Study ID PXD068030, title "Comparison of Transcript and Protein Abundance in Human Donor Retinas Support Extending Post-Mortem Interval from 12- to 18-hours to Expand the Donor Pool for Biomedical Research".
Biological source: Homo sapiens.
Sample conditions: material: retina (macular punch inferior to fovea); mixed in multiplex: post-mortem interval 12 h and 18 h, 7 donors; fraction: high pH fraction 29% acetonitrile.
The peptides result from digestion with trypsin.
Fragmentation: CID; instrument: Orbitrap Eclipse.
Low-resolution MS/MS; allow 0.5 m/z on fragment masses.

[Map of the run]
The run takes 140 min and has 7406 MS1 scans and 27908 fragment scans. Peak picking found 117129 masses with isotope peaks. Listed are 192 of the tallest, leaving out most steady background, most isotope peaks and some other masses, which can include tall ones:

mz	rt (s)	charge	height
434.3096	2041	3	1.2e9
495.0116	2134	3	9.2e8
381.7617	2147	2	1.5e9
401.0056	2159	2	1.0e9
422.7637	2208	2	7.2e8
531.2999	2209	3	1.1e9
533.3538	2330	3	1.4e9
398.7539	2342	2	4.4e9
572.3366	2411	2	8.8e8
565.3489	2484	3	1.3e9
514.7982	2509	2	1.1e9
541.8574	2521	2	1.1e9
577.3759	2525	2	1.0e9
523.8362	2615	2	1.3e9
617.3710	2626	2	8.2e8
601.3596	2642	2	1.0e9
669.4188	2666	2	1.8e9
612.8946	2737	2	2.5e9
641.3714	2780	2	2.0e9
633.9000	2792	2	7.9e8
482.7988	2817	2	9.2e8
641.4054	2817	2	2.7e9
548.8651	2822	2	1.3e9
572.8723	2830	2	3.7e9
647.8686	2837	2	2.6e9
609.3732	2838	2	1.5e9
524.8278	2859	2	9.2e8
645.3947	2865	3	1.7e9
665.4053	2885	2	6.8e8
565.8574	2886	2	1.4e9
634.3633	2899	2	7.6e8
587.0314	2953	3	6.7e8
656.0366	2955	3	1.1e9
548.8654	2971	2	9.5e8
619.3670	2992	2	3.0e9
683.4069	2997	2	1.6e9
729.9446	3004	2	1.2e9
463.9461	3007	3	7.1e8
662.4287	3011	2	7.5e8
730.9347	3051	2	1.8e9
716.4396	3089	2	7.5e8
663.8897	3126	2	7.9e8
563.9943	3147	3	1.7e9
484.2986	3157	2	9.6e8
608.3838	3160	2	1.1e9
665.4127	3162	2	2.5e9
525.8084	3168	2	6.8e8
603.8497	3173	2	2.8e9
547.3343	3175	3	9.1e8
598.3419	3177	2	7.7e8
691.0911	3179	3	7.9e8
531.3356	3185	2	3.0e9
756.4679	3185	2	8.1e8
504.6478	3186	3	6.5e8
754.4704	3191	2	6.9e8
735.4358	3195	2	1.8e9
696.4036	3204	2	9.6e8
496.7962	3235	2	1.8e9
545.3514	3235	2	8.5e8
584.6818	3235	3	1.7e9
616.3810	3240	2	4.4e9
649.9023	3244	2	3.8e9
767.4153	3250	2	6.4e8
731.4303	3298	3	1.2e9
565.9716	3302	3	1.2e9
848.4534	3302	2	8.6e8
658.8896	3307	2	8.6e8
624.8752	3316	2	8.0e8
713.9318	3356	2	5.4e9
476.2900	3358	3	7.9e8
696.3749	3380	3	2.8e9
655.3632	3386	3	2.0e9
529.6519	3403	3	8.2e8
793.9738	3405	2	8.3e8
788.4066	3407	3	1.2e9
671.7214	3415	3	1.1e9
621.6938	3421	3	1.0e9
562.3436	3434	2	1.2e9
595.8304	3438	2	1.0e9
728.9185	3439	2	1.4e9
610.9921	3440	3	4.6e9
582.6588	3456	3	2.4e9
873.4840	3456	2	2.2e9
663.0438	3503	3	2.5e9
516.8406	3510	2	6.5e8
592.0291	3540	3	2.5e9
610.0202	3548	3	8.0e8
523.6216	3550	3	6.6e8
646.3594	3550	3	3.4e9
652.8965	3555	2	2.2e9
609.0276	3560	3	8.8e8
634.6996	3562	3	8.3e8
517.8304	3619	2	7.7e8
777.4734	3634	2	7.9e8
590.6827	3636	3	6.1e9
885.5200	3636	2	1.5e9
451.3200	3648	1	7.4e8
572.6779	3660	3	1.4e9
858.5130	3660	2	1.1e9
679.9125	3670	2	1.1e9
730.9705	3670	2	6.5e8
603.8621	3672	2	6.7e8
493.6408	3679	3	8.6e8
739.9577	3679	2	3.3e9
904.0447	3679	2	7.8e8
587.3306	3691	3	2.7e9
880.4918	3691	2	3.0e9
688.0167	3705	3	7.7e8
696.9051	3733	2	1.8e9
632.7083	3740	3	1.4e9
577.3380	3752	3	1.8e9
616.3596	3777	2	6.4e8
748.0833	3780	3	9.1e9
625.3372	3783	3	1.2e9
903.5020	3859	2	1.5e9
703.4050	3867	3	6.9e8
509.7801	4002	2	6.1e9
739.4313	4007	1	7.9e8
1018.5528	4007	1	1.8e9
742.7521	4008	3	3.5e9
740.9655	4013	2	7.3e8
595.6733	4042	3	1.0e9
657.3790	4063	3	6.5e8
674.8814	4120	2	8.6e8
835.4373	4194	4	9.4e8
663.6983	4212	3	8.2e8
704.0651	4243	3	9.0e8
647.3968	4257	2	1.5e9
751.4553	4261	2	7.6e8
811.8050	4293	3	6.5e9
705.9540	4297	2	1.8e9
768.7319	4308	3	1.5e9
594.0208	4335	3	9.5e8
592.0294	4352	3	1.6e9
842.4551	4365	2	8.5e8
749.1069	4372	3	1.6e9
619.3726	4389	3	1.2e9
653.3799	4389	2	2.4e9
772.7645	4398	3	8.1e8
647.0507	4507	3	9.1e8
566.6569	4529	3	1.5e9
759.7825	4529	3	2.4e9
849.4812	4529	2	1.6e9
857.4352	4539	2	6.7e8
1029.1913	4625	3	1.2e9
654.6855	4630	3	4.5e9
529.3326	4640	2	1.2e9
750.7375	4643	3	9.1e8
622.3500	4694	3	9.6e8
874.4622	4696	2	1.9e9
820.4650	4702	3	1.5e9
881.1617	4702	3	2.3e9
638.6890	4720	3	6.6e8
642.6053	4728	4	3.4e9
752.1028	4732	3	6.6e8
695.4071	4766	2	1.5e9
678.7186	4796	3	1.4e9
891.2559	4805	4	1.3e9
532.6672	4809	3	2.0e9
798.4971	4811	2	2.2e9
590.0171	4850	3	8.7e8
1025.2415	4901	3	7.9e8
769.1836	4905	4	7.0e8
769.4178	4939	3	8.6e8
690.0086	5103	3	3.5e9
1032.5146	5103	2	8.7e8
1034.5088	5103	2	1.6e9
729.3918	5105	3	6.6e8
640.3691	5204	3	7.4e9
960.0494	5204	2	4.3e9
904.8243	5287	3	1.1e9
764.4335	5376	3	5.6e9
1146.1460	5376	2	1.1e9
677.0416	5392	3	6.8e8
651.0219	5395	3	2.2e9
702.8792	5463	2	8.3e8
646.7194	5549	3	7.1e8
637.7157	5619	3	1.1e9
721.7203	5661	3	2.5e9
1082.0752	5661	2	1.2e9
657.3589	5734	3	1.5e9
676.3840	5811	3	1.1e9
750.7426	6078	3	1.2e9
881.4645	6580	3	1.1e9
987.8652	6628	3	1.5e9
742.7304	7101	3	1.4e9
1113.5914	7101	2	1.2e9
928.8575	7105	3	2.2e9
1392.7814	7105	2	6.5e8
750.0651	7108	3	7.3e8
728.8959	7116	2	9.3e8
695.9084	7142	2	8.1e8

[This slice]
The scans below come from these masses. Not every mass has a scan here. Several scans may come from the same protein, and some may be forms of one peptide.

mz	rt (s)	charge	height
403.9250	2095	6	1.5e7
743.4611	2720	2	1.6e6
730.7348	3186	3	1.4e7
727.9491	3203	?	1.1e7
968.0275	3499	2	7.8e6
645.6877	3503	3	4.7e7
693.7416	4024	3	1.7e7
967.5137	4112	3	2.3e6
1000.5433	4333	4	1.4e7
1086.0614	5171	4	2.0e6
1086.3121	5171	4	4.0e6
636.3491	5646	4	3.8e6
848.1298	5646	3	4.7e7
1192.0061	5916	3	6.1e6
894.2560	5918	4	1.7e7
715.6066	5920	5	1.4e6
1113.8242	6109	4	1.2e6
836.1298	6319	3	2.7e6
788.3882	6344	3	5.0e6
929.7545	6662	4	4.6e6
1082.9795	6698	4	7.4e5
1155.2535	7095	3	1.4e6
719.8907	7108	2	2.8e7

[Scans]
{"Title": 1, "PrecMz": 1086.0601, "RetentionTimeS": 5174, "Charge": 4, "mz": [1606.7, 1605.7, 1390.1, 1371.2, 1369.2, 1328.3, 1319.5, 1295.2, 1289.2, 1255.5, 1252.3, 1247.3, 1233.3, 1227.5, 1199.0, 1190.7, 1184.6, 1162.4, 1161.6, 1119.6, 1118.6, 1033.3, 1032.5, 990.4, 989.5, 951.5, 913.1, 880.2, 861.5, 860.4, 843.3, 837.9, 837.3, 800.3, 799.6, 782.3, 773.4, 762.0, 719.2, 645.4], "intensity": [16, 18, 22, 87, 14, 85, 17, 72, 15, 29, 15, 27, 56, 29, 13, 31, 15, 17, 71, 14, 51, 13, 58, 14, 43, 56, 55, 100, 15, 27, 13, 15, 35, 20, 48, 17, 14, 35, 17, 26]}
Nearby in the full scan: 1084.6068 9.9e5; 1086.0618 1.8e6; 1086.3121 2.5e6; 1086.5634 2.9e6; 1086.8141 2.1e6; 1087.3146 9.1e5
Match: (+304.21)-K(+304.21)PLNFQNLPEHLDQLLQVDNEEEESQGQVEGR (90%)
From: E3 ubiquitin-protein ligase RNF123 (RNF123, Q5XPI4)
Fragment assignments:
y6	645.4
y7	773.4
y8	860.4
y9	989.5
y10	1118.6
y14	1605.7
b16^2+	1255.5
b16^3+	837.3
b17^2+	1319.5
b17^3+	880.2
b18^2+	1369.2
b18^3+	913.1
b19^3+	951.5
b21^3+	1032.5
b24^3+	1161.6
b26^3+	1233.3
b27^3+	1252.3
b25^3+ or b5-H2O	1190.7
b15^2+ or y21-H2O^2+	1199.0
y24^2+ or b31^3+	1390.1
y8 isotope	861.5
y9 isotope	990.4
y10 isotope	1119.6
y14 isotope	1606.7

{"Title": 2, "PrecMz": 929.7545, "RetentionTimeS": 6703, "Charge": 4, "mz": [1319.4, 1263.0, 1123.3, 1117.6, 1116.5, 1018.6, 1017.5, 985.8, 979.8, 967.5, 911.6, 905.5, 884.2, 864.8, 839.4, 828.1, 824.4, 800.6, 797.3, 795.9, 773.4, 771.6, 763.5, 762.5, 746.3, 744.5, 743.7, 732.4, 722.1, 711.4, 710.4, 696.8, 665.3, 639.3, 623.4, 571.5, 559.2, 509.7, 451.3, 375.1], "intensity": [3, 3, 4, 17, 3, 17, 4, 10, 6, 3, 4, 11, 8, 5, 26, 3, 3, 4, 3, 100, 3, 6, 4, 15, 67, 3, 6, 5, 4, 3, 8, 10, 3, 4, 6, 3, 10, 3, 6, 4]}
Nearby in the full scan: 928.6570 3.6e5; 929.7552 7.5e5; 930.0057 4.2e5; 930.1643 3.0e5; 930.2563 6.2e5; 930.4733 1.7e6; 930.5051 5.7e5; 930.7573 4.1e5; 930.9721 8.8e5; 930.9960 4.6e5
Match: (+304.21)-VGETAPPNAYTVTDLVEYSIVIQQLSN(+0.98)GK(+304.21) (55%)
From: Dolichyl-diphosphooligosaccharide--protein glycosyltransferase 48 kDa subunit (DDOST, P39656), if the peptide is right
Fragment assignments:
y1	451.3
y3	623.4
y4	710.4
y11^2+	746.3
y12^2+	828.1
b5	762.5
b22^2+	1319.4
y4 isotope	711.4
b5 isotope	763.5

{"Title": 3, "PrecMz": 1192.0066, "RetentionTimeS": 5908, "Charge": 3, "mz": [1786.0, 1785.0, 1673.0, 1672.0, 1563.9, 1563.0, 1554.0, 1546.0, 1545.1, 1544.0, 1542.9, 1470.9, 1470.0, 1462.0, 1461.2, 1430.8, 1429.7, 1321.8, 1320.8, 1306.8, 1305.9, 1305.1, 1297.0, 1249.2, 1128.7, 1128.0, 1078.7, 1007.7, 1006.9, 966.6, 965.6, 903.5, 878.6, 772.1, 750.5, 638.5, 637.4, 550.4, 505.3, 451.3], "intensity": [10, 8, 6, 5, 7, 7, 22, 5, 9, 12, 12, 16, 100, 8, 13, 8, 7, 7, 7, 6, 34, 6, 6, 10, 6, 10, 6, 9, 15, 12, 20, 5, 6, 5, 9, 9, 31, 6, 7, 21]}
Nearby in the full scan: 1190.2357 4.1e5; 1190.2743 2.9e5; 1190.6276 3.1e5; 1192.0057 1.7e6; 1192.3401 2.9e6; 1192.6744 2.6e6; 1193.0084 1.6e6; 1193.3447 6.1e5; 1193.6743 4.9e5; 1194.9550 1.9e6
Match: (+304.21)-SIPDSVGELQVIELNLNQNQISQISVK(+304.21) (99%)
From: Leucine-rich repeat-containing protein 57 (LRRC57, Q8N9N7)
Fragment assignments:
y1	451.3
y2	550.4
y3	637.4
y4	750.5
y5	878.6
y6	965.6
y7	1078.7
y9	1320.8
y11	1563.0
b2	505.3
b6	903.5
b11	1429.7
b12	1542.9
b12^2+	772.1
b13	1672.0
b14	1785.0
b16^2+	1006.9
b18^2+	1128.0
y10-H2O	1430.8
y3 isotope	638.5
y6 isotope	966.6
y9 isotope	1321.8
b12 isotope	1544.0
y11 isotope	1563.9
b13 isotope	1673.0
b14 isotope	1786.0

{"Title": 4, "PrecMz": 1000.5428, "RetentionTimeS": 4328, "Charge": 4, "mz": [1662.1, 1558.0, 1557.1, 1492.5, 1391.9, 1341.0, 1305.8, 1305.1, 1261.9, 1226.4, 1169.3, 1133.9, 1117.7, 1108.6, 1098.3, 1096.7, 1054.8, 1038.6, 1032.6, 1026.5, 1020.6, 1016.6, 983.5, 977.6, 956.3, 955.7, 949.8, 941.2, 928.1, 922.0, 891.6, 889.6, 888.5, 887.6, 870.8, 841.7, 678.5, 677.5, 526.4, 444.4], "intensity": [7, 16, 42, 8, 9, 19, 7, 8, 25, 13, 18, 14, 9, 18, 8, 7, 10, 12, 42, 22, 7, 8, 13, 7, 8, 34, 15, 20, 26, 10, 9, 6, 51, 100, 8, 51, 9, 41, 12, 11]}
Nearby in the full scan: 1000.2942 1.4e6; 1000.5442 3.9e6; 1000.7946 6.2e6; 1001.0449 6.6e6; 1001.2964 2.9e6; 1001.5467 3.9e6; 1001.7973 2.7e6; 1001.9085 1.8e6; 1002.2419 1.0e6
Match: (+304.21)-VGGTK(+304.21)PAGGDFGEVLNSAANASATTTEPLPEK(+304.21) (90%)
From: Tumor protein D52 (TPD52, P55327)
Fragment assignments:
y3	677.5
y5	887.6
y5^2+	444.4
y6	1016.6
y7	1117.7
b5^2+	526.4
b13^2+	891.6
b14^2+	941.2
b16^2+	1054.8
b17^2+	1098.3
b18^2+	1133.9
b19^2+	1169.3
b20^2+	1226.4
b21^2+	1261.9
b22^2+	1305.1
b23^2+	1341.0
b26^2+	1492.5
b27^2+	1557.1
b29^2+	1662.1
y3 isotope	678.5
y5 isotope	888.5

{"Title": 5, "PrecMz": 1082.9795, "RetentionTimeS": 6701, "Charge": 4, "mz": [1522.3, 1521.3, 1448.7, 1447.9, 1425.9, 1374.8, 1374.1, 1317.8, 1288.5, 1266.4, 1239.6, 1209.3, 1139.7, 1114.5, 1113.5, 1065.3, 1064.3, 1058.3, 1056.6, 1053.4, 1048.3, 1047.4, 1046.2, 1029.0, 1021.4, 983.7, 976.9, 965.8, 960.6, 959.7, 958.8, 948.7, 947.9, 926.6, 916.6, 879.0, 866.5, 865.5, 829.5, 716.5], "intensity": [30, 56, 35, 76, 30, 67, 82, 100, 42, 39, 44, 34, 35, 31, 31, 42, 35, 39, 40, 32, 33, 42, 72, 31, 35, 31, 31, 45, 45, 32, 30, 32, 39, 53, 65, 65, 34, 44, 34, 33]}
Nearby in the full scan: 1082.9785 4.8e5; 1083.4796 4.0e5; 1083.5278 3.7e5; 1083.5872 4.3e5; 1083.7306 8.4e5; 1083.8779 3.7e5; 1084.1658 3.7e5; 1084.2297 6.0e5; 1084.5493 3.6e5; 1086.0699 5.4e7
Match: (+304.21)-SPNIIMSDADMDWAVEQAHFALFFNQGQC(+47.98)C(+57.02)C(+57.02)AGSR (35%)
From: Aldehyde dehydrogenase, mitochondrial (ALDH2, P05091), if the peptide is right
Fragment assignments:
y9	1046.2
y11	1288.5
y21^2+	1239.6
y24^2+	1425.9
y27^3+	1056.6
b4	716.5
b5	829.5
b6	960.6
b21^2+	1317.8
b22^2+	1374.1
b23^2+	1447.9
b24^2+	1521.3
y9 isotope	1047.4

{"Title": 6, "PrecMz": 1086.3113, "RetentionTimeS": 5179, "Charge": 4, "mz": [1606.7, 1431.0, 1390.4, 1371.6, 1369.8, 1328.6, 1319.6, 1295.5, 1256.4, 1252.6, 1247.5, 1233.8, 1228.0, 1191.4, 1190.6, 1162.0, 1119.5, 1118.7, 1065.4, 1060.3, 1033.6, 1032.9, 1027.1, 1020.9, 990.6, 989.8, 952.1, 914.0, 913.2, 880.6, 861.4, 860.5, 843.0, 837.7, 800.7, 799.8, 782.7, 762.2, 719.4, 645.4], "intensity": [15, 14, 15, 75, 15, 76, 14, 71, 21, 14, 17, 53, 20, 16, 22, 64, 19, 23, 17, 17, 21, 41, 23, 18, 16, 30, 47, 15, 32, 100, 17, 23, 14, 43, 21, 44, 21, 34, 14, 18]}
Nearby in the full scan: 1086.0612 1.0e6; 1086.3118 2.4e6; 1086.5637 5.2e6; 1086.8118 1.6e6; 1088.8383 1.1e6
Match: (+304.21)-K(+304.21)PLNFQNLPEHLDQLLQVDN(+0.98)EEEESQGQVEGR (35%) or (+304.21)-K(+304.21)PLNFQNLPEHLDQLLQVDNEEEESQGQVEGR selected as M+1 (20%) or (+304.21)-K(+304.21)PLNFQNLPEHLDQLLQVDNEEEESQ(+0.98)GQVEGR (10%)
From: E3 ubiquitin-protein ligase RNF123 (RNF123, Q5XPI4), if the peptide is right
Fragment assignments under the best match:
y6	645.4
y8	860.5
y10	1118.7
y11	1247.5
y14	1606.7
b8^2+	782.7
b12^2+	1020.9
b17^2+	1319.6
b18^3+	913.2
b21^3+	1032.9
b24^3+	1162.0
b26^3+	1233.8
b27^3+	1252.6
y9 or b20^3+	989.8
y24^2+ or b31^3+	1390.4

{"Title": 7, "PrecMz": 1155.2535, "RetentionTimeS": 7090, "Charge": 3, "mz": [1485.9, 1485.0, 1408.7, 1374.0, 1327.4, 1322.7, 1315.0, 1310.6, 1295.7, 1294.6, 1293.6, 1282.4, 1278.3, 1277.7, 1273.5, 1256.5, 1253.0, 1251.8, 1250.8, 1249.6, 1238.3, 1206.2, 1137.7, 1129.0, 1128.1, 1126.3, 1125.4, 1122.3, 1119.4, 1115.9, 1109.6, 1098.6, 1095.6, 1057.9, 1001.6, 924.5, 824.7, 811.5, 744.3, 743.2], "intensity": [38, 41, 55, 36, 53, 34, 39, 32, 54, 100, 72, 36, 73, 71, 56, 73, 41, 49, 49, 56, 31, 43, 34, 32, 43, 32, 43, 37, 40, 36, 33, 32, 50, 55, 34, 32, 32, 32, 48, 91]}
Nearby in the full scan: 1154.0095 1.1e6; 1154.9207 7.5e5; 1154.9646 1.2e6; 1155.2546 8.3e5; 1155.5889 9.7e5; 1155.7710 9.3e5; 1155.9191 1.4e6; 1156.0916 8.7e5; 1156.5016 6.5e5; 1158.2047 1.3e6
Match: (+304.21)-QVVIALTGGELVYFEMDPSGQLNEYTER selected as M+1 (90%)
From: Splicing factor 3B subunit 3 (SF3B3, Q15393)
Fragment assignments:
y6	811.5
y7	924.5
y9	1109.6
y11	1293.6
y12	1408.7
b12	1485.0
b20^2+	1206.2
b12 isotope	1485.9

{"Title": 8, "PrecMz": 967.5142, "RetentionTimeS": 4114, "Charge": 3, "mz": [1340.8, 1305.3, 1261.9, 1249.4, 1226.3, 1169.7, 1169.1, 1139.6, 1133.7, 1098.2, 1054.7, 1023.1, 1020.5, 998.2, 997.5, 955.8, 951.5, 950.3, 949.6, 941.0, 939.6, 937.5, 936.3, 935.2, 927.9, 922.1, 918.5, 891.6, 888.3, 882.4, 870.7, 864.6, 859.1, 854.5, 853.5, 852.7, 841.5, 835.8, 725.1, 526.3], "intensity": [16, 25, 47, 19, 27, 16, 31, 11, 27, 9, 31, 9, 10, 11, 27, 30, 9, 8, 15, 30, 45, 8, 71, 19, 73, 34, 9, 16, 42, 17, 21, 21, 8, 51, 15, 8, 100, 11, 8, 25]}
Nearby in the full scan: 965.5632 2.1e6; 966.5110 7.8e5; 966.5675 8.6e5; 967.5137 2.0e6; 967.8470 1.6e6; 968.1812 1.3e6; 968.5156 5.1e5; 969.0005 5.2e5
Compared with scan 4, this peptide measures about 1098.62 Da lighter. Shared peaks include that scan's b16^2+, b17^2+, b18^2+, b19^2+, b20^2+, b21^2+, b22^2+ and b23^2+.
Match: (+304.21)-VGGTK(+304.21)PAGGDFGEVLNSAANASATT (99%)
From: Tumor protein D52 (TPD52, P55327)
Fragment assignments:
y11	1020.5
y24^2+	1249.4
b5^2+	526.3
b10^2+	725.1
b13^2+	891.6
b14^2+	941.0
b15^2+	997.5
b16^2+	1054.7
b17^2+	1098.2
b18^2+	1133.7
b19^2+	1169.1
b20^2+	1226.3
b21^2+	1261.9
b22^2+	1305.3
b23^2+	1340.8
b13-H2O^2+	882.4

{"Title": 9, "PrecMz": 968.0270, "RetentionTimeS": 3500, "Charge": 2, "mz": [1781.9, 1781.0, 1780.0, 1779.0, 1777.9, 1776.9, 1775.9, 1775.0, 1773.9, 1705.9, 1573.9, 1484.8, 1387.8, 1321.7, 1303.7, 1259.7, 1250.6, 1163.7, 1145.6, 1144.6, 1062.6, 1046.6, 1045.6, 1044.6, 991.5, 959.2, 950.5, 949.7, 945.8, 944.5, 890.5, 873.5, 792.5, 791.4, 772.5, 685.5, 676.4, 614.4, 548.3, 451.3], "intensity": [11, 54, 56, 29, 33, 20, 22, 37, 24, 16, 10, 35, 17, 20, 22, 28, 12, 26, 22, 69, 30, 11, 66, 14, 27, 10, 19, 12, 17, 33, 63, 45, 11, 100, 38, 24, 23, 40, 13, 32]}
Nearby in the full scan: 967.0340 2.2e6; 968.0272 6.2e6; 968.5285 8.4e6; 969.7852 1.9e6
Match: (+304.21)-GWQDVTATSAYK(+304.21) (99%)
From: Tumor protein D52 (TPD52, P55327)
Fragment assignments:
y1	451.3
y2	614.4
y3	685.5
y4	772.5
y5	873.5
y6	944.5
y7	1045.6
y8	1144.6
y9	1259.7
y10	1387.8
y11	1573.9
b2	548.3
b3	676.4
b4	791.4
b5	890.5
b6	991.5
b7	1062.6
b8	1163.7
b9	1250.6
b10	1321.7
b11	1484.8
b7-H2O	1044.6
b10-H2O	1303.7
parent-H2O^2+	959.2
b4 isotope	792.5
y7 isotope	1046.6

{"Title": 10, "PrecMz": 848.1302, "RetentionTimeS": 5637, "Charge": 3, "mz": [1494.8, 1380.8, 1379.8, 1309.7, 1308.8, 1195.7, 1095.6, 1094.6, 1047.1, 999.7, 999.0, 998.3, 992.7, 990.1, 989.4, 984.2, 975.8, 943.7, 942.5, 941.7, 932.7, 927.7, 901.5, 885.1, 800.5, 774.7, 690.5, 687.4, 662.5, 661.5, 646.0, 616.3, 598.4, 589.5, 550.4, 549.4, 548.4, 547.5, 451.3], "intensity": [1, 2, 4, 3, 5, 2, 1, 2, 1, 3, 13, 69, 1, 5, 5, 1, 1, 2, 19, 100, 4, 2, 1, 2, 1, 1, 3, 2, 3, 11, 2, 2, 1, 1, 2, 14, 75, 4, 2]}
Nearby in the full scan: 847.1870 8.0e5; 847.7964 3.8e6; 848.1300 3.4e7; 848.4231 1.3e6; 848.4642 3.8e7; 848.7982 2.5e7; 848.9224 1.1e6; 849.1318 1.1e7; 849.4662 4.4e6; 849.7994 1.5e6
Match: (+304.21)-FLDGDELTLADC(+57.02)NLLPK(+304.21) (99%)
From: Chloride intracellular channel protein 6 (CLIC6, Q96NY7) (or a close relative)
Fragment assignments:
y1	451.3
y2	548.4
y3	661.5
b7	1094.6
b8	1195.7
b9	1308.8
b10	1379.8
b10^2+	690.5
b11	1494.8
b14^2+	941.7
b15^2+	998.3
b2-H2O	547.5
b9-H2O^2+	646.0
b14-H2O^2+	932.7
y2 isotope	549.4
b7 isotope	1095.6
b9 isotope	1309.7
b10 isotope	1380.8

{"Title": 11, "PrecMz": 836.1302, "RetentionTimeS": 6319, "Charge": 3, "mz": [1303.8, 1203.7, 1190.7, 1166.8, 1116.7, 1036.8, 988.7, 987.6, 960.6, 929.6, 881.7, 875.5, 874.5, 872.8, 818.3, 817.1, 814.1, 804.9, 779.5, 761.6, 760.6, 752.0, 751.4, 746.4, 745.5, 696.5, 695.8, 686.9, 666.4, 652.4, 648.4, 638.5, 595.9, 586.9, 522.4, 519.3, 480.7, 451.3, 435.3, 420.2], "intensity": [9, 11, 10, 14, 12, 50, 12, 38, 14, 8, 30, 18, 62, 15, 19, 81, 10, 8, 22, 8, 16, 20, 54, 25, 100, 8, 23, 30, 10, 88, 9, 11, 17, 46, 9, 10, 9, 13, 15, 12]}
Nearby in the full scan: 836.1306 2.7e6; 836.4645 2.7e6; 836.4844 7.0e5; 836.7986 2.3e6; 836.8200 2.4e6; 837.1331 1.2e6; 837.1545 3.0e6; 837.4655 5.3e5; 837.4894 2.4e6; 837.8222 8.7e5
Match: (+304.21)-EVLNSITELSEIEPNVFLR (99%)
From: Golgi-specific brefeldin A-resistance guanine nucleotide exchange factor 1 (GBF1, Q92538)
Fragment assignments:
y3	435.3
y5	648.4
y6	745.5
y7	874.5
y8	987.6
y9	1116.7
y10	1203.7
b6	960.6
b8	1190.7
b8^2+	595.9
b9	1303.8
b9^2+	652.4
b10^2+	695.8
b12^2+	817.1
b13^2+	881.7
b16^2+	1036.8
b18^2+	1166.8
b10-H2O^2+	686.9
b11-H2O^2+	751.4
b11^2+ or b4	760.6
y6 isotope	746.4
y7 isotope	875.5
y8 isotope	988.7

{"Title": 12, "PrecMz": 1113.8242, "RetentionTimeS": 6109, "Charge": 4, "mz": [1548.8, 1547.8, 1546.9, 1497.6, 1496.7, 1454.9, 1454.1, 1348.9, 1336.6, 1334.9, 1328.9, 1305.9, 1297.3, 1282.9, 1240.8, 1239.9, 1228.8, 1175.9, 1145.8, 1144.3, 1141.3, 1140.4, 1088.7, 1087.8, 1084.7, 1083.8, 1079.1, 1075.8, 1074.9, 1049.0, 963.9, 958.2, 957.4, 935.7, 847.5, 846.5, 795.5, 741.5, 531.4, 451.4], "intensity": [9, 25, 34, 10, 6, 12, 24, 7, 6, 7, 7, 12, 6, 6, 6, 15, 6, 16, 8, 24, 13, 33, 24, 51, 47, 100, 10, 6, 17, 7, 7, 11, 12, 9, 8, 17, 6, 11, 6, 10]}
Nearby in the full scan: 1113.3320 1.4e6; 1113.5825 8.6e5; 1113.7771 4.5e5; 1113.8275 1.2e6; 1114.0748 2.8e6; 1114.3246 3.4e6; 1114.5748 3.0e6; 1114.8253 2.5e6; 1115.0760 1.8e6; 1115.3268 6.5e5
Match: (+304.21)-IISLDPSDC(+57.02)LQPLSMQALPAQPESLC(+57.02)IVEM(+15.99)GGTEK(+304.21) (90%)
From: Splicing factor 3B subunit 3 (SF3B3, Q15393)
Fragment assignments:
y1	451.4
y5	795.5
y14^2+	935.7
y17^2+	1083.8
y18^2+	1140.4
y19^2+	1175.9
y20^2+	1239.9
y22^2+	1348.9
y24^2+	1454.1
b2	531.4
b5	846.5
b8	1145.8
b11	1546.9
b17^2+	1087.8
b18^2+	1144.3
y17-H2O^2+	1074.9
b5 isotope	847.5
b11 isotope	1547.8

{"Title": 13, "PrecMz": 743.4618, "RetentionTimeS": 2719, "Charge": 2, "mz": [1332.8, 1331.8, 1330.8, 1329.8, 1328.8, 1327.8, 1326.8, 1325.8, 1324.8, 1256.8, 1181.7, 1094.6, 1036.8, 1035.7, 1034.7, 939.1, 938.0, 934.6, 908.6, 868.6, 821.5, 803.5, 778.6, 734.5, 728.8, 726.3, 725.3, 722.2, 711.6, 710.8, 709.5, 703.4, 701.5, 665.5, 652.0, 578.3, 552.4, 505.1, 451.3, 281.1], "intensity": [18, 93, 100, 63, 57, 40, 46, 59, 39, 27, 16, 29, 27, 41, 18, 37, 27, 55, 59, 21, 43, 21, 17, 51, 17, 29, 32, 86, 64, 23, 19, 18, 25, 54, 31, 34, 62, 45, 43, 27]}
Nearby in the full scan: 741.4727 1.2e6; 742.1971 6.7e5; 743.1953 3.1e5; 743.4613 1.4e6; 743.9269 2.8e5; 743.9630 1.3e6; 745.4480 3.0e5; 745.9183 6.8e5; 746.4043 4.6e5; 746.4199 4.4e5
Match: (+304.21)-SSVGSVITK(+304.21) (99%)
From: Tumor protein D52 (TPD52, P55327)
Fragment assignments:
y2	552.4
y3	665.5
y6	908.6
y8	1094.6
b3	578.3
b6	821.5
b7	934.6
b8	1035.7
b6-H2O	803.5
y1 or a2	451.3
parent-H2O^2+	734.5
b8 isotope	1036.8

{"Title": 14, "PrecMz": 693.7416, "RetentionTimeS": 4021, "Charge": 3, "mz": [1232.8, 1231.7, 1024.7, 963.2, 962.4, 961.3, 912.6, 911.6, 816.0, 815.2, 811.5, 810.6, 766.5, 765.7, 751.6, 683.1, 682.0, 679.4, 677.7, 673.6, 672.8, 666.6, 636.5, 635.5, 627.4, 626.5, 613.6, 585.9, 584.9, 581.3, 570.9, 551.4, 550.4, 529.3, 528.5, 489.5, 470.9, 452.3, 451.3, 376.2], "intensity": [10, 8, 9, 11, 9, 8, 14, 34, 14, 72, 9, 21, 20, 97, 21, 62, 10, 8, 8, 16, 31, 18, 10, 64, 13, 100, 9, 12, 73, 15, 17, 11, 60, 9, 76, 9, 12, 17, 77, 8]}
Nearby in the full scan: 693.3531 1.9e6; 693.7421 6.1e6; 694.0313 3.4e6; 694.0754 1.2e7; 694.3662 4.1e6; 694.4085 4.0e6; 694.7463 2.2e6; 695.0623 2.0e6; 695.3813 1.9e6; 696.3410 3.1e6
Match: (+304.21)-ALGQEHDITLFVK(+304.21) (99%)
From: Chloride intracellular channel protein 6 (CLIC6, Q96NY7)
Fragment assignments:
y1	451.3
y2	550.4
y4	810.6
y5	911.6
y6	1024.7
b1	376.2
b2	489.5
b6^2+	470.9
b7^2+	528.5
b8^2+	584.9
b9^2+	635.5
b11^2+	765.7
b12^2+	815.2
y3-H2O	679.4
b9-H2O^2+	626.5
b10-H2O^2+	683.1
y1 isotope	452.3
y2 isotope	551.4
y4 isotope	811.5
y5 isotope	912.6

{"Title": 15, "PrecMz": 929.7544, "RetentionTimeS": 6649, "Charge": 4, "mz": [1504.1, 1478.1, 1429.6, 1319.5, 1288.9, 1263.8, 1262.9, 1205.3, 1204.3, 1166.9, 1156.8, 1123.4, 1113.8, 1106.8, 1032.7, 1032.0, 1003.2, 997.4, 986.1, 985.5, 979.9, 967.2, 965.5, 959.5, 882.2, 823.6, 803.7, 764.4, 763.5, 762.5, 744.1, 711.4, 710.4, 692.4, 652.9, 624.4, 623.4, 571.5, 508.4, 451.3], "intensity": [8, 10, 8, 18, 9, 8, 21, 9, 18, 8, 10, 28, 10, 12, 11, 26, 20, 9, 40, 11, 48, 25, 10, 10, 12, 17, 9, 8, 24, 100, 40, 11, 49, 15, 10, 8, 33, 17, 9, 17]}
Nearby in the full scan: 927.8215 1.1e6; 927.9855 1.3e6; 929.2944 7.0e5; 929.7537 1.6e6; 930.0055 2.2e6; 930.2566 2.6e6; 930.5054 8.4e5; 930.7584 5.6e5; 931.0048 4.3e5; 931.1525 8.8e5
Match: (+304.21)-VGETAPPNAYTVTDLVEYSIVIQQLSN(+0.98)GK(+304.21) (90%)
From: Dolichyl-diphosphooligosaccharide--protein glycosyltransferase 48 kDa subunit (DDOST, P39656)
Fragment assignments:
y1	451.3
y2	508.4
y3	623.4
y4	710.4
y5	823.6
y17^2+	1106.8
y23^2+	1429.6
y24^2+	1478.1
b5	762.5
b9^2+	571.5
b10^2+	652.9
b13^2+	803.7
b16^2+	967.2
b17^2+	1032.0
b19^2+	1156.8
b21^2+	1262.9
b22^2+	1319.5
b25^2+	1504.1
y4-H2O	692.4
b20-H2O^2+	1204.3
y3 isotope	624.4
y4 isotope	711.4
b5 isotope	763.5

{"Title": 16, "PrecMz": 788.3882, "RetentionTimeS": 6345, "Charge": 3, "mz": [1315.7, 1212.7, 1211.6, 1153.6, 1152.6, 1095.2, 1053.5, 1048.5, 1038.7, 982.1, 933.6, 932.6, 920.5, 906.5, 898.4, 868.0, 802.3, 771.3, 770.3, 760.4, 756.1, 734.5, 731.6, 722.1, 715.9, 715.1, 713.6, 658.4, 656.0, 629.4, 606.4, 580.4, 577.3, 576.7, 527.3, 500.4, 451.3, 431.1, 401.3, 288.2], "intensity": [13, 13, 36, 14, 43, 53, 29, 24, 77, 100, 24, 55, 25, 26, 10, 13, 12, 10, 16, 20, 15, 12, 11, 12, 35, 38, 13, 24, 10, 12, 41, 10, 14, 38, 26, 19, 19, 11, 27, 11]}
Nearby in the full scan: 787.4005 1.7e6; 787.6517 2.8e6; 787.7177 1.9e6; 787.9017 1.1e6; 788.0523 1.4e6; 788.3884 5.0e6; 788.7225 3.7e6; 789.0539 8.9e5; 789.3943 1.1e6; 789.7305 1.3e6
Match: (+304.21)-GWGEGDFVYQC(+57.02)MEVLLR (99%)
From: EPM2A-interacting protein 1 (EPM2AIP1, Q7L775)
Fragment assignments:
y2	288.2
y3	401.3
y4	500.4
y5	629.4
y6	760.4
y7	920.5
y8	1048.5
y9	1211.6
y9^2+	606.4
y10^2+	656.0
b4	734.5
b6	906.5
b7	1053.5
b7^2+	527.3
b8	1152.6
b8^2+	576.7
b9	1315.7
b9^2+	658.4
b11^2+	802.3
b12^2+	868.0
b13^2+	932.6
b14^2+	982.1
b15^2+	1038.7
b16^2+	1095.2
b10-H2O^2+	713.6
b8 isotope	1153.6
y9 isotope	1212.7

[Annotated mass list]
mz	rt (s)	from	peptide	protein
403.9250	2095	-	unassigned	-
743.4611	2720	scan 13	(+304.21)-SSVGSVITK(+304.21)	TPD52
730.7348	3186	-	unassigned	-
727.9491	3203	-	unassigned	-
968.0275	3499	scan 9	(+304.21)-GWQDVTATSAYK(+304.21)	TPD52
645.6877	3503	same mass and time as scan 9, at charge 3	(+304.21)-GWQDVTATSAYK(+304.21)	TPD52
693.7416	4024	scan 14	(+304.21)-ALGQEHDITLFVK(+304.21)	CLIC6
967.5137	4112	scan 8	(+304.21)-VGGTK(+304.21)PAGGDFGEVLNSAANASATT	TPD52
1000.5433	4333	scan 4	(+304.21)-VGGTK(+304.21)PAGGDFGEVLNSAANASATTTEPLPEK(+304.21)	TPD52
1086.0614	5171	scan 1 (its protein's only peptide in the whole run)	(+304.21)-K(+304.21)PLNFQNLPEHLDQLLQVDNEEEESQGQVEGR	RNF123 (rests on one peptide)
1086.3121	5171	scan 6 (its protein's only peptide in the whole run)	(+304.21)-K(+304.21)PLNFQNLPEHLDQLLQVDN(+0.98)EEEESQGQVEGR (only a guess)	RNF123, if the peptide is right (rests on one peptide)
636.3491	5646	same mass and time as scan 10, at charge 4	(+304.21)-FLDGDELTLADC(+57.02)NLLPK(+304.21)	CLIC6 (or a close relative)
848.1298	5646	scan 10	(+304.21)-FLDGDELTLADC(+57.02)NLLPK(+304.21)	CLIC6 (or a close relative)
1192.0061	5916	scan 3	(+304.21)-SIPDSVGELQVIELNLNQNQISQISVK(+304.21)	LRRC57
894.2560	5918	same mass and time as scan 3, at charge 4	(+304.21)-SIPDSVGELQVIELNLNQNQISQISVK(+304.21)	LRRC57
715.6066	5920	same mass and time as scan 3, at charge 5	(+304.21)-SIPDSVGELQVIELNLNQNQISQISVK(+304.21)	LRRC57
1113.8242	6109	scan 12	(+304.21)-IISLDPSDC(+57.02)LQPLSMQALPAQPESLC(+57.02)IVEM(+15.99)GGTEK(+304.21)	SF3B3
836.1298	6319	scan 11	(+304.21)-EVLNSITELSEIEPNVFLR	GBF1
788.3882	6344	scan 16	(+304.21)-GWGEGDFVYQC(+57.02)MEVLLR	EPM2AIP1
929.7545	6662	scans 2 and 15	(+304.21)-VGETAPPNAYTVTDLVEYSIVIQQLSN(+0.98)GK(+304.21)	DDOST
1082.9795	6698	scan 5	(+304.21)-SPNIIMSDADMDWAVEQAHFALFFNQGQC(+47.98)C(+57.02)C(+57.02)AGSR (only a guess)	ALDH2, if the peptide is right
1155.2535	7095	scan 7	(+304.21)-QVVIALTGGELVYFEMDPSGQLNEYTER selected as M+1	SF3B3
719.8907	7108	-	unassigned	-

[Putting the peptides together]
- Scans 4, 8, 9 and 13: 4 peptides of Tumor protein D52 (TPD52, P55327). These scans cover residues 126-137, 155-163 and 188-219 of its 224 residues.
- Scans 7 and 12: 2 peptides of Splicing factor 3B subunit 3 (SF3B3, Q15393). These scans cover residues 553-580 and 616-650 of its 1217 residues.
- Scans 10 and 14: 2 peptides of Chloride intracellular channel protein 6 (CLIC6, Q96NY7). These scans cover residues 446-458 and 630-646 of its 704 residues. 1 of the peptides could also come from a close relative.